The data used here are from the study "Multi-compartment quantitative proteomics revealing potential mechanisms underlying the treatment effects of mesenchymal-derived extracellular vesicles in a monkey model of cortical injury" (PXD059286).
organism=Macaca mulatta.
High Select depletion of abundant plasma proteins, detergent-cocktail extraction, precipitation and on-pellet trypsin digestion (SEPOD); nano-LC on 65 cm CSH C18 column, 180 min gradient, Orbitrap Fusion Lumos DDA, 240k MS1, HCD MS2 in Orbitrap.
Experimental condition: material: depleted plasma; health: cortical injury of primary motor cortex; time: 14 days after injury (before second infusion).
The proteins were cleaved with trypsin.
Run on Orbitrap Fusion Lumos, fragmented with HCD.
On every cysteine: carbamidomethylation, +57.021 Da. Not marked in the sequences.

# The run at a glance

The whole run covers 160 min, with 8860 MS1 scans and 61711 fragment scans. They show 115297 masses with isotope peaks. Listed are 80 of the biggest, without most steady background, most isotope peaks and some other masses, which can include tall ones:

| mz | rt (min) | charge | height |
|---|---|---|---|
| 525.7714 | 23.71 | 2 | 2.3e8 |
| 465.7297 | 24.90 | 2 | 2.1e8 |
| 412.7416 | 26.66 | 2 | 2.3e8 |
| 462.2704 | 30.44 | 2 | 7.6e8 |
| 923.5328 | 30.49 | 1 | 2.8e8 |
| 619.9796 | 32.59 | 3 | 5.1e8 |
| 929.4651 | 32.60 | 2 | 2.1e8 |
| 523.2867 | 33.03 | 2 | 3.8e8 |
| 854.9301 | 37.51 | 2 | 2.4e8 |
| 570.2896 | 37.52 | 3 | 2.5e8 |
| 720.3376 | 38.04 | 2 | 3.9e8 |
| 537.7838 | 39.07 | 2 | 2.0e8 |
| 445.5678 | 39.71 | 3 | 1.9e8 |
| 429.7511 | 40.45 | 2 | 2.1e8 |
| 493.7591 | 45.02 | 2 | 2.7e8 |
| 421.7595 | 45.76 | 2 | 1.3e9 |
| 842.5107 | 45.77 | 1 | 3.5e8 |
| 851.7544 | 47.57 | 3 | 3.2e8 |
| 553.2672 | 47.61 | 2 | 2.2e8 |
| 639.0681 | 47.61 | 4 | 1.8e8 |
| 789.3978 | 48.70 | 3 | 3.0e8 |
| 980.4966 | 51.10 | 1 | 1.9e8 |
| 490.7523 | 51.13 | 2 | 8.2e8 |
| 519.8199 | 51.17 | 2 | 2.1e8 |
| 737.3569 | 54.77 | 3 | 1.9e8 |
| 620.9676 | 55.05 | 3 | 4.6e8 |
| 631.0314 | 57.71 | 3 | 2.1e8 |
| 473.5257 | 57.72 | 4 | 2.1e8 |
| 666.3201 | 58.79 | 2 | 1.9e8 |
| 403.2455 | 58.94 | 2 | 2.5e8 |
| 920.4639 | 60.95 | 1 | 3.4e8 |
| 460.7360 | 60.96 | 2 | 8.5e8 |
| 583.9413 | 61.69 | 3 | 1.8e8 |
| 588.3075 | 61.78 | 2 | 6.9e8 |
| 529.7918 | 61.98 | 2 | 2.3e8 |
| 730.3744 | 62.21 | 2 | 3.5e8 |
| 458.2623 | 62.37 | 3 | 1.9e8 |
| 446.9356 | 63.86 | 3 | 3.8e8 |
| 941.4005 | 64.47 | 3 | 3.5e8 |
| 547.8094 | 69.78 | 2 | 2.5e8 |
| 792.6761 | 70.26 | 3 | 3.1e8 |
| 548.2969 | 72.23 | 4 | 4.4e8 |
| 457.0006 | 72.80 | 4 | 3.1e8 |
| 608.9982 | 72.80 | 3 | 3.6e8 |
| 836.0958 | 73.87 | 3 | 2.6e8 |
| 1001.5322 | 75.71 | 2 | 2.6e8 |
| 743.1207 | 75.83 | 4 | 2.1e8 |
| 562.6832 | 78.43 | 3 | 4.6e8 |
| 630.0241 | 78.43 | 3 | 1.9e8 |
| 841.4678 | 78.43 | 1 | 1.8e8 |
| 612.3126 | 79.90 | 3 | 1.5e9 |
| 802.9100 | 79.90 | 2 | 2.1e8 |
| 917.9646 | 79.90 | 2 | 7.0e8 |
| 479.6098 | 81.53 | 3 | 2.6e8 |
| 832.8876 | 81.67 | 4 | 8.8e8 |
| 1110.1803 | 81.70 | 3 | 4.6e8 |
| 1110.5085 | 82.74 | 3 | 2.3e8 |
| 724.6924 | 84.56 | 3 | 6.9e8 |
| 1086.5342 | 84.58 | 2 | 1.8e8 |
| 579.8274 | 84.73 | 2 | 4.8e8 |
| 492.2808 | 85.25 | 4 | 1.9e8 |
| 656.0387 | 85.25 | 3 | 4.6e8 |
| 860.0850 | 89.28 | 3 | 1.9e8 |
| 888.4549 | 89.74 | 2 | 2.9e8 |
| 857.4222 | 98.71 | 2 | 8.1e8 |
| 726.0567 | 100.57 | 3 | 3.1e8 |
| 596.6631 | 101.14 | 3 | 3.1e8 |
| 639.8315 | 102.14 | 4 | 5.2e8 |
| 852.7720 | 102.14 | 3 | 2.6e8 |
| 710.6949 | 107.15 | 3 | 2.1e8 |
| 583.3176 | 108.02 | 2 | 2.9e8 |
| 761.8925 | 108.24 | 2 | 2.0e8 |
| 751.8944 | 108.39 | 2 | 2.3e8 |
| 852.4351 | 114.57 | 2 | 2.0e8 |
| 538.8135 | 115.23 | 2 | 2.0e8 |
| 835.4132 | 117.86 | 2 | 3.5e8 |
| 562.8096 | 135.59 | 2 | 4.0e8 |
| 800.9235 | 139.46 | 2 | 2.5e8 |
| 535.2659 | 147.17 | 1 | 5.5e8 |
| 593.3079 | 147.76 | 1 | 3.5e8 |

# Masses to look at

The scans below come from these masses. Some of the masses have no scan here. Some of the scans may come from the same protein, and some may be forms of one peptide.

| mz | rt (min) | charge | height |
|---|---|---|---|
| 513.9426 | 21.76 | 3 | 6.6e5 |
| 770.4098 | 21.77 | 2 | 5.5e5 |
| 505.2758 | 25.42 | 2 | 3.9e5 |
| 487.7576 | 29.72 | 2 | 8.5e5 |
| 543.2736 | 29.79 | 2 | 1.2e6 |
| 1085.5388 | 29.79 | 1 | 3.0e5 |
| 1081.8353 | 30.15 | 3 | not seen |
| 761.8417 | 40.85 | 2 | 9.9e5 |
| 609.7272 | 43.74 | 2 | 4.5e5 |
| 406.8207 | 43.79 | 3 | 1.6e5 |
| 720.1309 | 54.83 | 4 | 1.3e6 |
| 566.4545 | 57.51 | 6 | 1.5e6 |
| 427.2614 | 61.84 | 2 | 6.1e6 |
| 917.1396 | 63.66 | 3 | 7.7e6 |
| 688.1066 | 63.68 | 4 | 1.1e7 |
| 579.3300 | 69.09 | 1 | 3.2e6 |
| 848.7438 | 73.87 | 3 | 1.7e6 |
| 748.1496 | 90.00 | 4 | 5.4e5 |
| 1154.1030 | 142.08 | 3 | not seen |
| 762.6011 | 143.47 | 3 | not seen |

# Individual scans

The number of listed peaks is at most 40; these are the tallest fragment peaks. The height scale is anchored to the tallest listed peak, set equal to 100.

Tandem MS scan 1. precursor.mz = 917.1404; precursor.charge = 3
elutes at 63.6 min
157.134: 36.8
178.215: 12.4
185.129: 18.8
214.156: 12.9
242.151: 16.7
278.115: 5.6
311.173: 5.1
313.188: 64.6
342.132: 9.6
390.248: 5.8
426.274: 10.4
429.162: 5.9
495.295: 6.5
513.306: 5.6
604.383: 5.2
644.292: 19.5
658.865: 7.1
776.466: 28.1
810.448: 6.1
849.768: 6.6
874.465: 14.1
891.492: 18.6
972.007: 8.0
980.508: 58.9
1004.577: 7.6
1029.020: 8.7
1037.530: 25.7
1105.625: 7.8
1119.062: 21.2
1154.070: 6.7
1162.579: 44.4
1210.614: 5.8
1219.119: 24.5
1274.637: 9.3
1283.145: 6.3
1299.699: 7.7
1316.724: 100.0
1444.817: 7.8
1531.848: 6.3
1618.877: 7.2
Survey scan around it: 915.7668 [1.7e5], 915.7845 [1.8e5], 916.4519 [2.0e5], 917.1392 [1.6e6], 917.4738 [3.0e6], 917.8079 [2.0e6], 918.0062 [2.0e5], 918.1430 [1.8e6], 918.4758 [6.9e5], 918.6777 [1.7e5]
Assigned peaks: 157.13 -> a2, 185.13 -> b2, 214.16 -> internal IQ-CO, 242.15 -> internal IQ, 278.12 -> internal YN, 313.19 -> b3, 342.13 -> internal PDE, 390.25 -> y3, 426.27 -> b4, 429.16 -> internal PDES, 495.30 -> b5-H2O, 513.31 -> b5, 604.38 -> y5, 644.29 -> internal PDESSK, 658.87 -> y12(2+), 776.47 -> y7, 874.47 -> y16(2+), 891.49 -> y8, 980.51 -> y18(2+), 1004.58 -> y9, 1029.02 -> y19-NH3(2+), 1037.53 -> y19(2+), 1105.63 -> y10, 1119.06 -> y20(2+), 1154.07 -> y21-NH3(2+), 1162.58 -> y21(2+), 1210.61 -> y22-NH3(2+), 1219.12 -> y22(2+), 1274.64 -> y23-NH3(2+), 1283.15 -> y23(2+), 1299.70 -> y12-NH3, 1316.72 -> y12, 1444.82 -> y13, 1531.85 -> y14, 1618.88 -> y15
Likeliest peptide: AIQLSYNPDESSKPNTIDTATLKSR
Estimated probability: 99%
Alternatives: none
From: Fibrinogen gamma chain (FGG, F6UZ20)

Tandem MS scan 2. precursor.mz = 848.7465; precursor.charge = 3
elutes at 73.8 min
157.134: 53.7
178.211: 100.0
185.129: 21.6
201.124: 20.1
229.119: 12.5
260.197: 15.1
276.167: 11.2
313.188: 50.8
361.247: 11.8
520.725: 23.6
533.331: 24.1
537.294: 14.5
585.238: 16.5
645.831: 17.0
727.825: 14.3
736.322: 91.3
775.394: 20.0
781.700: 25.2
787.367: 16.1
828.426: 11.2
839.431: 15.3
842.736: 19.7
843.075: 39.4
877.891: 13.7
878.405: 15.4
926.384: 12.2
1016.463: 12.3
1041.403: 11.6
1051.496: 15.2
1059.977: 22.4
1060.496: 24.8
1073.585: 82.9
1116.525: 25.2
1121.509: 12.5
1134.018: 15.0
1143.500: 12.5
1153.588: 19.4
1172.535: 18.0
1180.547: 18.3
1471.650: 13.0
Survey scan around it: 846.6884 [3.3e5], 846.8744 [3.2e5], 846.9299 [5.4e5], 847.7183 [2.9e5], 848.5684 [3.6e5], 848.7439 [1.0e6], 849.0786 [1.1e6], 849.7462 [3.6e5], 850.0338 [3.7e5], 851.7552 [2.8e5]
Assigned peaks: 157.13 -> a2, 185.13 -> b2, 201.12 -> internal LS, 229.12 -> internal ID, 260.20 -> y2, 313.19 -> b3, 361.25 -> y3, 533.33 -> y5, 537.29 -> y10(2+), 727.83 -> b13-NH3(2+), 736.32 -> b13(2+), 787.37 -> y21(3+), 842.74 -> parent-H2O(3+), 843.08 -> parent-NH3(3+), 1016.46 -> y18(2+), 1059.98 -> y19(2+), 1073.59 -> y10, 1116.53 -> y20(2+), 1134.02 -> b21-H2O(2+), 1180.55 -> y21(2+), 1471.65 -> b13
Likeliest peptide: AIQLSYNPDESSKPNTIDTATLK and a potassium ion in place of a proton (+37.956 Da), position not fixed by the fragments
Estimated probability: 40%
Alternatives: none
From: Fibrinogen gamma chain (FGG, F6UZ20), if the peptide is right

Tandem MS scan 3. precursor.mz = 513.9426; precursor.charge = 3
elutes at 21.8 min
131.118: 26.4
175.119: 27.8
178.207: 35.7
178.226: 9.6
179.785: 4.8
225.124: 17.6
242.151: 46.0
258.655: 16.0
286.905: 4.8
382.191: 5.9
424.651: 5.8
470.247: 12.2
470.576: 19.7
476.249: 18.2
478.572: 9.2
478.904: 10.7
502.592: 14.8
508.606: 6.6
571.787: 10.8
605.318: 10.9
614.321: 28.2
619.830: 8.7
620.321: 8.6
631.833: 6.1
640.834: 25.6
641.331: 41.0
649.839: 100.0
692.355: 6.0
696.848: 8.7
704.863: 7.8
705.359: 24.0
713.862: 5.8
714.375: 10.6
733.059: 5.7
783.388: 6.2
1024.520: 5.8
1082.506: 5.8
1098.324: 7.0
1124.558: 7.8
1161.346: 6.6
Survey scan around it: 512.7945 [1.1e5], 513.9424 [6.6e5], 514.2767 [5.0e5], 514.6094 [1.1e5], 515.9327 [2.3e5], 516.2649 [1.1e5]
Assigned peaks: 175.12 -> y1, 225.12 -> b2-NH3, 242.15 -> b2, 258.66 -> y4(2+), 476.25 -> y13(3+), 605.32 -> y11-H2O(2+), 614.32 -> y11(2+), 640.83 -> y12-H2O(2+), 641.33 -> y12-NH3(2+), 649.84 -> y12(2+), 704.86 -> y13-H2O(2+), 705.36 -> y13-NH3(2+), 1024.52 -> b10
Likeliest peptide: LQAGTGRPQDANRR
Estimated probability: 90%
Alternatives: none
From: Insulin-like growth factor-binding protein 6 (IGFBP6, H9FTZ5)

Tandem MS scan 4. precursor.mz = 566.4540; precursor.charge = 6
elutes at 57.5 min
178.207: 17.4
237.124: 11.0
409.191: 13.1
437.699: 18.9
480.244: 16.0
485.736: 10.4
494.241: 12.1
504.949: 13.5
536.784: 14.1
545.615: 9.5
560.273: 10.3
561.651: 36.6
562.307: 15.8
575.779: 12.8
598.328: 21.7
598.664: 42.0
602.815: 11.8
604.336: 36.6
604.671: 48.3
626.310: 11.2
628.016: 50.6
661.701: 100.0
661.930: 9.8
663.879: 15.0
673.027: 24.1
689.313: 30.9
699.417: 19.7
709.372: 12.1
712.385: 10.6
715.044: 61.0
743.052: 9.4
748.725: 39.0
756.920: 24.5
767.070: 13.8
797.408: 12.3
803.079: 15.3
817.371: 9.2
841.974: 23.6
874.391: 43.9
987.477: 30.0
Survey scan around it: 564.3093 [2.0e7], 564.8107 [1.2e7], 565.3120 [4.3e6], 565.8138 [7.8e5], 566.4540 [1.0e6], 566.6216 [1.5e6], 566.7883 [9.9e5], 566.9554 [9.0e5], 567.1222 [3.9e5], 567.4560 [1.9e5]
Assigned peaks: none
Likeliest peptide: no reliable match

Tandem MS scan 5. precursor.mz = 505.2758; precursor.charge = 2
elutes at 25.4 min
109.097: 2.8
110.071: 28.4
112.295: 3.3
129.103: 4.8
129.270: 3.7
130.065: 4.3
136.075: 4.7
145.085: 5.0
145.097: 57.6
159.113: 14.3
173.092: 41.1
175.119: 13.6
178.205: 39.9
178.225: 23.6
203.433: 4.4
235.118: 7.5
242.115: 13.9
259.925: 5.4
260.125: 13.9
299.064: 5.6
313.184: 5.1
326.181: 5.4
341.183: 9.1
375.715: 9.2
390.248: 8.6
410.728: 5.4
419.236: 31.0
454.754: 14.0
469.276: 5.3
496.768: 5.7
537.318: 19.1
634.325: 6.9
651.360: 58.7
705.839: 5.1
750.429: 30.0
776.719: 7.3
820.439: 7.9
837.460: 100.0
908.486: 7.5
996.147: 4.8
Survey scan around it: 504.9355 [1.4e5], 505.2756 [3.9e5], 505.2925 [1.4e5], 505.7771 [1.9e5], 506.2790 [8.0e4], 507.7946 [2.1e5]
Assigned peaks: 145.10 -> a2, 173.09 -> b2, 175.12 -> y1, 326.18 -> y3-NH3, 419.24 -> y9(2+), 454.75 -> y10(2+), 496.77 -> parent-NH3(2+), 820.44 -> y9-NH3, 837.46 -> y9, 908.49 -> y10
Likeliest peptide: TAPPSAAAPAR
Estimated probability: 90%
Alternatives: none
From: Palmitoyltransferase (EGK_12892, G7NQ56)

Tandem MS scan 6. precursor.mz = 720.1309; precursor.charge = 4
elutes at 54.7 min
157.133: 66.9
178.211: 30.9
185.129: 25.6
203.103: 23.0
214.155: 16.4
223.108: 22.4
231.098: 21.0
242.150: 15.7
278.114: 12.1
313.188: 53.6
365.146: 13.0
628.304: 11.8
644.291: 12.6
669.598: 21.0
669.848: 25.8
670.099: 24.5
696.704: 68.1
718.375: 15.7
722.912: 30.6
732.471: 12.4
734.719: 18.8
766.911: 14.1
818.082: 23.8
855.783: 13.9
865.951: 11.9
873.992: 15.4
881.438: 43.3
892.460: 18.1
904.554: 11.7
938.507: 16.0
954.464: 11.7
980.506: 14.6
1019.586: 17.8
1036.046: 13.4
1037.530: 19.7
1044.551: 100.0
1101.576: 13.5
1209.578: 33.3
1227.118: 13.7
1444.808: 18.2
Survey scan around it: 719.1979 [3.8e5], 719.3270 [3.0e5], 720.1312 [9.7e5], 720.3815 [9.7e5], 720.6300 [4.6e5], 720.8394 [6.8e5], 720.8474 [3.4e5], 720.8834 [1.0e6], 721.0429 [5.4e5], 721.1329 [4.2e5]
Compared with scan 1, this peptide measures about 128.10 Da heavier. Recurring here: that scan's b2 and b3. Shifted by that mass, divided by the ion's charge: that scan's y5 to 732.47 (y6 here), y7 to 904.55 (y8 here), y8 to 1019.59 (y9 here), y12 to 1444.81 (y13 here), y12(2+) to 722.91 (y13(2+) here).
Assigned peaks: 157.13 -> a2, 185.13 -> b2, 214.16 -> internal IQ-CO, 242.15 -> internal IQ, 278.11 -> internal YN, 313.19 -> b3, 365.15 -> internal SYN, 644.29 -> internal PDESSK, 696.70 -> y19(3+), 722.91 -> y13(2+), 732.47 -> y6, 734.72 -> y20(3+), 818.08 -> y22(3+), 855.78 -> y23(3+), 873.99 -> y16(2+), 904.55 -> y8, 938.51 -> y17(2+), 1019.59 -> y9, 1036.05 -> y19-NH3(2+), 1044.55 -> y19(2+), 1101.58 -> y20(2+), 1444.81 -> y13
Likeliest peptide: AIQLSYNPDESSKPNTIDTATLKSRK
Estimated probability: 90%
Alternatives: none
From: Fibrinogen gamma chain (FGG, F6UZ20)
Further peaks fit a co-eluting peptide: TEGDGVYTLNNEK, charge 2, m/z 720.34; its peaks: 231.10 -> b2, 718.38 -> y6, 881.44 -> y7, 980.51 -> y8, 1037.53 -> y9, 1209.58 -> y11

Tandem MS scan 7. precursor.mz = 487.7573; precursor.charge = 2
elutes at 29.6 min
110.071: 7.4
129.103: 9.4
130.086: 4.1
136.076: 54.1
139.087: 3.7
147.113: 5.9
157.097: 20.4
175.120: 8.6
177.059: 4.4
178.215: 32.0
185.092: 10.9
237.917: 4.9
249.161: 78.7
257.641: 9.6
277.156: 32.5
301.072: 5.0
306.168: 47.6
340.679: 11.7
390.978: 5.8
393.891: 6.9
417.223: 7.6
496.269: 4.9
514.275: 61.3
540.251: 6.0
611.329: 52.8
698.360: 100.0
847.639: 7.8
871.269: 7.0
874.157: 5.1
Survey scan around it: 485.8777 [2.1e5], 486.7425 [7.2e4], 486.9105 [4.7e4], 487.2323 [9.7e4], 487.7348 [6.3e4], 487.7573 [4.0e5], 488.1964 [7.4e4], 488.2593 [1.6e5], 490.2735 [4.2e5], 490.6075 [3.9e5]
Assigned peaks: 136.08 -> immonium Y, 157.10 -> internal SP-CO, 175.12 -> y1, 185.09 -> internal SP, 249.16 -> a2, 257.64 -> y5(2+), 277.16 -> b2, 306.17 -> y6(2+), 340.68 -> y7-H2O(2+), 417.22 -> y4, 514.28 -> y5, 611.33 -> y6, 698.36 -> y7
Likeliest peptide: YLSPPAGNR
Estimated probability: 99%
Alternatives: none
From: Cadherin-5 (CDH5, F6RFA8)

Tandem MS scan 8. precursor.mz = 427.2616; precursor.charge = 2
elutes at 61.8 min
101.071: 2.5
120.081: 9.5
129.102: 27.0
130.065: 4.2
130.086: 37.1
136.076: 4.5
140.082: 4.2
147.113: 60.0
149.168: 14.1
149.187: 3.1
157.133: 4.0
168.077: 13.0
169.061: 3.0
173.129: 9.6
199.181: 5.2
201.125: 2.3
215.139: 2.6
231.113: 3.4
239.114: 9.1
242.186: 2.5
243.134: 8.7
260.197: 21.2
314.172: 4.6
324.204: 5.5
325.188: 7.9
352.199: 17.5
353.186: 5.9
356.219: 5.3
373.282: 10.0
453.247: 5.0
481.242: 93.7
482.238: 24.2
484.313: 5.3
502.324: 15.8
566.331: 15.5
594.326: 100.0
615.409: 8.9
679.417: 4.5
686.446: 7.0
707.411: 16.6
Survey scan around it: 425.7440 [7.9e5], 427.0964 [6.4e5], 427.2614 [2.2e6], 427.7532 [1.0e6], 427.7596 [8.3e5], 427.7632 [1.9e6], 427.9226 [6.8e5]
Assigned peaks: 101.07 -> immonium Q, 129.10 -> y1-H2O, 130.09 -> y1-NH3, 147.11 -> y1, 242.19 -> y2-H2O, 260.20 -> y2, 325.19 -> a3, 353.19 -> b3, 373.28 -> y3, 453.25 -> a4, 481.24 -> b4, 484.31 -> y4-NH3, 566.33 -> a5, 594.33 -> b5, 679.42 -> a6, 707.41 -> b6
Likeliest peptide: (pyro)-QQLQLLK
Estimated probability: 45%
Alternatives: none
From: Calcium dependent secretion activator 2 (CADPS2, A0A1D5Q561), if the peptide is right

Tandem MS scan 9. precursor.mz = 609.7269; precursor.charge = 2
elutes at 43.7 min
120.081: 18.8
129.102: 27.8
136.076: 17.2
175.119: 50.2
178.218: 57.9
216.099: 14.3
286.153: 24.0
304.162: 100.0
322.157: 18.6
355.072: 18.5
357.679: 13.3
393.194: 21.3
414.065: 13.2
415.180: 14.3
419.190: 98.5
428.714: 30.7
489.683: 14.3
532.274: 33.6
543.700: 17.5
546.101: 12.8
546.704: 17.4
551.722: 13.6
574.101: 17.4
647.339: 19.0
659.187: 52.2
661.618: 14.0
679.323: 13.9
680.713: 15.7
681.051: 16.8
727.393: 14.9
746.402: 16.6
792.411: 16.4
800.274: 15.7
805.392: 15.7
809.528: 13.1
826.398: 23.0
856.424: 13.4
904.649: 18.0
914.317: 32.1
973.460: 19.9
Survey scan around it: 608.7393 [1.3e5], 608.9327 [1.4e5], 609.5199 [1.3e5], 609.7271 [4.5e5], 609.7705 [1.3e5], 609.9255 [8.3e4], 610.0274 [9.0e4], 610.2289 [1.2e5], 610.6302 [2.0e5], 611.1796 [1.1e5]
Assigned peaks: 175.12 -> y1, 286.15 -> y2-H2O, 304.16 -> y2, 414.07 -> b3, 419.19 -> y3, 532.27 -> y4, 546.10 -> a4, 574.10 -> b4, 800.27 -> b6, 805.39 -> y6
Likeliest peptide: DNCCILDER with an aluminium ion in place of three protons (+23.958 Da); the site is not settled
Estimated probability: 90%
Alternatives: none
From: Fibrinogen gamma chain (FGG, F6UZ20)

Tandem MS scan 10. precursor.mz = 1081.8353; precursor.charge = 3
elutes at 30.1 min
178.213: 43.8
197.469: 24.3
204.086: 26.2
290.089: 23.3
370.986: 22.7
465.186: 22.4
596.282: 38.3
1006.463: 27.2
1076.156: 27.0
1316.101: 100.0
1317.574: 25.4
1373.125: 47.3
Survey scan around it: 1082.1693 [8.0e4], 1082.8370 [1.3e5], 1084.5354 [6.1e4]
Assigned peaks: 596.28 -> b5-NH3, 1006.46 -> y8, 1076.16 -> parent-NH3(3+), 1316.10 -> y25(2+), 1373.13 -> y26(2+)
Likeliest peptide: NQQKNPGTSTTPSQPNSAGVQDTEMGPCRR
Estimated probability: 60%
Alternatives: none
From: Insulin-like growth factor-binding protein 6 (IGFBP6, H9FTZ5), if the peptide is right

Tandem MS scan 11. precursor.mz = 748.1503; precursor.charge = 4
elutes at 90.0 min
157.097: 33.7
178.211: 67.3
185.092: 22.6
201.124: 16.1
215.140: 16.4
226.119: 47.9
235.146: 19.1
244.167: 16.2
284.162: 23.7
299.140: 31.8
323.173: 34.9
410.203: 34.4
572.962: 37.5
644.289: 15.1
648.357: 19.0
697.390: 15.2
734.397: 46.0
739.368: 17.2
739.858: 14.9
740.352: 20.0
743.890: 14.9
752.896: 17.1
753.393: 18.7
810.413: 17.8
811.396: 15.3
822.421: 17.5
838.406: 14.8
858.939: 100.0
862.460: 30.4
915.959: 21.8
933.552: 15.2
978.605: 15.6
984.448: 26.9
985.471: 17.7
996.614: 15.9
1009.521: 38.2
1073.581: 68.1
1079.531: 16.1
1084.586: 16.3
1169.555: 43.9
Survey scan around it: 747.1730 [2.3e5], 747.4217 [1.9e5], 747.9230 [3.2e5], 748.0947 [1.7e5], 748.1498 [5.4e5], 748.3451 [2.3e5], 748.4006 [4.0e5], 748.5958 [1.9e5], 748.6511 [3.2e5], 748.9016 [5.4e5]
Assigned peaks: 215.14 -> a2, 572.96 -> y16(3+), 644.29 -> internal PDESSK, 648.36 -> y6, 734.40 -> b13-H2O(2+), 743.89 -> parent-NH3(4+), 752.90 -> y14(2+), 753.39 -> y14(2+) 13C, 810.41 -> y15(2+), 858.94 -> y16(2+), 915.96 -> y17(2+), 978.61 -> b9-H2O, 996.61 -> b9, 1073.58 -> y10
Likeliest peptide: ELIKAIQLSYNPDESSKPNTIDTATLK
Estimated probability: 90%
Alternatives: none
From: Fibrinogen gamma chain (FGG, F6UZ20)

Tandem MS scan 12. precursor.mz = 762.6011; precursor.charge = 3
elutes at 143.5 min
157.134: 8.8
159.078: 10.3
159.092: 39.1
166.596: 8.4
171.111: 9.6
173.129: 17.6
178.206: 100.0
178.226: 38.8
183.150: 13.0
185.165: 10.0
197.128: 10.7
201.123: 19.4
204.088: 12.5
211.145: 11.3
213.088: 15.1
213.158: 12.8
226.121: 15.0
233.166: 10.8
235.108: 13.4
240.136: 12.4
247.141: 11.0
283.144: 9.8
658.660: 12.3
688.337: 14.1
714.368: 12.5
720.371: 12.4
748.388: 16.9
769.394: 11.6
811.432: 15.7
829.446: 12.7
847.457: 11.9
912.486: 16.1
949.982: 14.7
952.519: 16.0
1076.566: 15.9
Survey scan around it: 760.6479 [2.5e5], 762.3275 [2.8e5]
Assigned peaks: none
Likeliest peptide: not identified

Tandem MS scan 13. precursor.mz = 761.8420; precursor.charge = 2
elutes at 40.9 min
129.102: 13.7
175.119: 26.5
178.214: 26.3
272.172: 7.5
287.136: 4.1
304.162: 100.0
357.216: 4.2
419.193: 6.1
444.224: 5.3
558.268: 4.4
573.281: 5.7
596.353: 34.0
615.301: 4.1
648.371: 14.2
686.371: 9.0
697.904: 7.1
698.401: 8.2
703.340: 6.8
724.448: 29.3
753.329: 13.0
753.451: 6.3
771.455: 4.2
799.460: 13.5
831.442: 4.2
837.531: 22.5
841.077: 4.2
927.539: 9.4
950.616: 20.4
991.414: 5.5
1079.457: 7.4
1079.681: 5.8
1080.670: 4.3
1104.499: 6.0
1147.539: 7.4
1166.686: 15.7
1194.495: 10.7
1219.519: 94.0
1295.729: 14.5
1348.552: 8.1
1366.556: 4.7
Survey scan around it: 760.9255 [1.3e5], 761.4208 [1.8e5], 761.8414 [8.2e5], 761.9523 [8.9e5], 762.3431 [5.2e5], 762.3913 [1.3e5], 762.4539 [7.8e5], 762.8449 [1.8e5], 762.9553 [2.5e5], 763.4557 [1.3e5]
Relative to scan 9, this peptide measures about 304.23 Da heavier. Shared peaks include that scan's y1, y2 and y3. Shifted by that mass: that scan's b6 to 1104.50 (b9 here).
Assigned peaks: 175.12 -> y1, 287.14 -> y2-NH3, 304.16 -> y2, 419.19 -> y3, 444.22 -> b4, 558.27 -> b5, 753.33 -> parent-NH3(2+), 991.41 -> b8, 1079.46 -> y8, 1104.50 -> b9, 1194.50 -> y9, 1219.52 -> b10, 1348.55 -> b11
Likeliest peptide: ATRDNCCILDER
Estimated probability: 99%
Alternatives: none
From: Fibrinogen gamma chain (FGG, F6UZ20)

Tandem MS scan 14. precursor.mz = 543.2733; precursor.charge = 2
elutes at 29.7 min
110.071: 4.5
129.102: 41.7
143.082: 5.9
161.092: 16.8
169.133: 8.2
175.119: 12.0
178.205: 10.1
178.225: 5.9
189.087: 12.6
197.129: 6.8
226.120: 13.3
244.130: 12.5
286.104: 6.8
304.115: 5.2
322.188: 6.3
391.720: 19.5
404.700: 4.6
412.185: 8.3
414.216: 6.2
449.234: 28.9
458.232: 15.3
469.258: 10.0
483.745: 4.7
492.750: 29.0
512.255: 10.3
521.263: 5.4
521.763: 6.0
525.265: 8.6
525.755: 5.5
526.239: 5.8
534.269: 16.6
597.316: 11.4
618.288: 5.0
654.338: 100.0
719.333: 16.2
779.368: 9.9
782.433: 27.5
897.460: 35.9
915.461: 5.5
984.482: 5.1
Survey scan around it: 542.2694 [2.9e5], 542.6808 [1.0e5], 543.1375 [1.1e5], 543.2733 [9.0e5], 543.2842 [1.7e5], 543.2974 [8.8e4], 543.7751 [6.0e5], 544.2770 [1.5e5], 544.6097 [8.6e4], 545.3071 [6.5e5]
Assigned peaks: 161.09 -> a2, 175.12 -> y1, 189.09 -> b2, 244.13 -> internal DK, 286.10 -> b3-H2O, 304.12 -> b3, 322.19 -> y2, 391.72 -> y6(2+), 449.23 -> y7(2+), 469.26 -> y3, 483.75 -> y8-H2O(2+), 492.75 -> y8(2+), 534.27 -> parent-H2O(2+), 597.32 -> y4, 654.34 -> y5, 782.43 -> y6, 897.46 -> y7
Likeliest peptide: TSDKGQFFR
Estimated probability: 99%
Alternatives: none
From: Cadherin-5 (CDH5, F6RFA8)

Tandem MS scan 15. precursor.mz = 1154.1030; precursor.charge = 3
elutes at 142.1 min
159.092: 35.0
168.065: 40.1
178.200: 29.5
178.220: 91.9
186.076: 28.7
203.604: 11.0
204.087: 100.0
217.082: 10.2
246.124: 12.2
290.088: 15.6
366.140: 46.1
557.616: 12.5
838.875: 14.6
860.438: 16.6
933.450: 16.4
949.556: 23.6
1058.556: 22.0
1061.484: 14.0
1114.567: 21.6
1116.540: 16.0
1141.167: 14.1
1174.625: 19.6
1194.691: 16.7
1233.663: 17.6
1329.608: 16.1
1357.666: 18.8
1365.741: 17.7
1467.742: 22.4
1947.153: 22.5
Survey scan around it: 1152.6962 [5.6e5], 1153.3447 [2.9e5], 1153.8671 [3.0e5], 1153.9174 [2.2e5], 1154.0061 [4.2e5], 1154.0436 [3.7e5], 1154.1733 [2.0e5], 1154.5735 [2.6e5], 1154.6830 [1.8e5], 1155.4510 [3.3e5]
Assigned peaks: none
Likeliest peptide: no confident match

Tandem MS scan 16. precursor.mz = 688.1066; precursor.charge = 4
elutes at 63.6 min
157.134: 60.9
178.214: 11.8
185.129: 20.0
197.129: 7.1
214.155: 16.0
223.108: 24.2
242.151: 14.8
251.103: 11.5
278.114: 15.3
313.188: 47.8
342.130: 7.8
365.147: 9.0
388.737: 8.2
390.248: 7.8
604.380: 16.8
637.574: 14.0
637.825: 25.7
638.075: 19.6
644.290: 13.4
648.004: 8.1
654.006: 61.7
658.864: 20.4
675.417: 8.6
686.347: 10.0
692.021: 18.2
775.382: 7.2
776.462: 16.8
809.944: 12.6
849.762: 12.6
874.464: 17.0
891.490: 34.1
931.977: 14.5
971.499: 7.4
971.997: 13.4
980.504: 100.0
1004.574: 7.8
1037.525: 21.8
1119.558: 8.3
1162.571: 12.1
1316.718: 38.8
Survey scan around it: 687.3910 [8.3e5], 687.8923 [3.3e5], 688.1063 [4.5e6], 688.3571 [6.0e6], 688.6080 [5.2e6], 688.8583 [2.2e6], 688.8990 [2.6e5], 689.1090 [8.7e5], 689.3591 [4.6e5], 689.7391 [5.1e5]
Same neutral mass as scan 1, at another charge and at about the same time. Shared peaks include that scan's y8, y9, y12, y12(2+), y16(2+), y18(2+), y19(2+) and y21(2+).
Assigned peaks: 157.13 -> a2, 185.13 -> b2, 214.16 -> internal IQ-CO, 223.11 -> internal SY-CO, 242.15 -> internal IQ, 251.10 -> internal SY, 278.11 -> internal YN, 313.19 -> b3, 342.13 -> internal PDE, 365.15 -> internal SYN, 388.74 -> y7(2+), 390.25 -> y3, 604.38 -> y5, 644.29 -> internal PDESSK, 654.01 -> y18(3+), 658.86 -> y12(2+), 675.42 -> y6, 692.02 -> y19(3+), 775.38 -> y21(3+), 776.46 -> y7, 809.94 -> y15(2+), 874.46 -> y16(2+), 891.49 -> y8, 931.98 -> y17(2+), 971.50 -> y18-H2O(2+), 972.00 -> y18-NH3(2+), 980.50 -> y18(2+), 1004.57 -> y9, 1037.53 -> y19(2+), 1162.57 -> y21(2+), 1316.72 -> y12
Likeliest peptide: AIQLSYNPDESSKPNTIDTATLKSR
Estimated probability: 99%
Alternatives: none
From: Fibrinogen gamma chain (FGG, F6UZ20)

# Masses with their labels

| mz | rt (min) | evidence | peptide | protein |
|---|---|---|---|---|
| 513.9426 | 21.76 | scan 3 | LQAGTGRPQDANRR | IGFBP6 |
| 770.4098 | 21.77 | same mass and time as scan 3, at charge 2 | LQAGTGRPQDANRR | IGFBP6 |
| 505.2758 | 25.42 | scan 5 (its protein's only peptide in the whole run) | TAPPSAAAPAR | Palmitoyltransferase (G7NQ56) (rests on one peptide) |
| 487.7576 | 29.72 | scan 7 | YLSPPAGNR | CDH5 |
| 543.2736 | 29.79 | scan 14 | TSDKGQFFR | CDH5 |
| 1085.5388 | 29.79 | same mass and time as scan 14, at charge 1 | TSDKGQFFR | CDH5 |
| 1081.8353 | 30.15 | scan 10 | NQQKNPGTSTTPSQPNSAGVQDTEMGPCRR (uncertain) | IGFBP6, if the peptide is right |
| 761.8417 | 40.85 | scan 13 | ATRDNCCILDER | FGG |
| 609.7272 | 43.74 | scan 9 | DNCCILDER with an aluminium ion in place of three protons (+23.958 Da); the site is not settled | FGG |
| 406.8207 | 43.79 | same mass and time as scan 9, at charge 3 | DNCCILDER with an aluminium ion in place of three protons (+23.958 Da) (unlocalised) | FGG |
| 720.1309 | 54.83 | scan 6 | AIQLSYNPDESSKPNTIDTATLKSRK | FGG |
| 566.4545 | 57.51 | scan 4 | unknown | - |
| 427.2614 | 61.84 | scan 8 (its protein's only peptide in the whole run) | (pyro)-QQLQLLK (only a guess) | CADPS2, if the peptide is right (rests on one peptide) |
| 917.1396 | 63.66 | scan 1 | AIQLSYNPDESSKPNTIDTATLKSR | FGG |
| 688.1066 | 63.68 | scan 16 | AIQLSYNPDESSKPNTIDTATLKSR | FGG |
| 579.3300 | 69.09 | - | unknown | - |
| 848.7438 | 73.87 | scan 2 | AIQLSYNPDESSKPNTIDTATLK with a potassium ion in place of a proton (+37.956 Da); the site is not settled (only a guess) | FGG, if the peptide is right |
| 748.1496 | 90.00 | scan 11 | ELIKAIQLSYNPDESSKPNTIDTATLK | FGG |
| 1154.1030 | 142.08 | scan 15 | unknown | - |
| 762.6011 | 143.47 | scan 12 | unknown | - |

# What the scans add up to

- Scans 1, 6, 9, 11, 13 and 16: 5 peptides of Fibrinogen gamma chain (FGG, F6UZ20). These scans cover residues 29-40 and 85-114 of its 437 residues. Scan 2 may belong here too.
- Scans 7 and 14: 2 peptides of Cadherin-5 (CDH5, F6RFA8). These scans cover residues 349-357 and 413-421 of its 785 residues.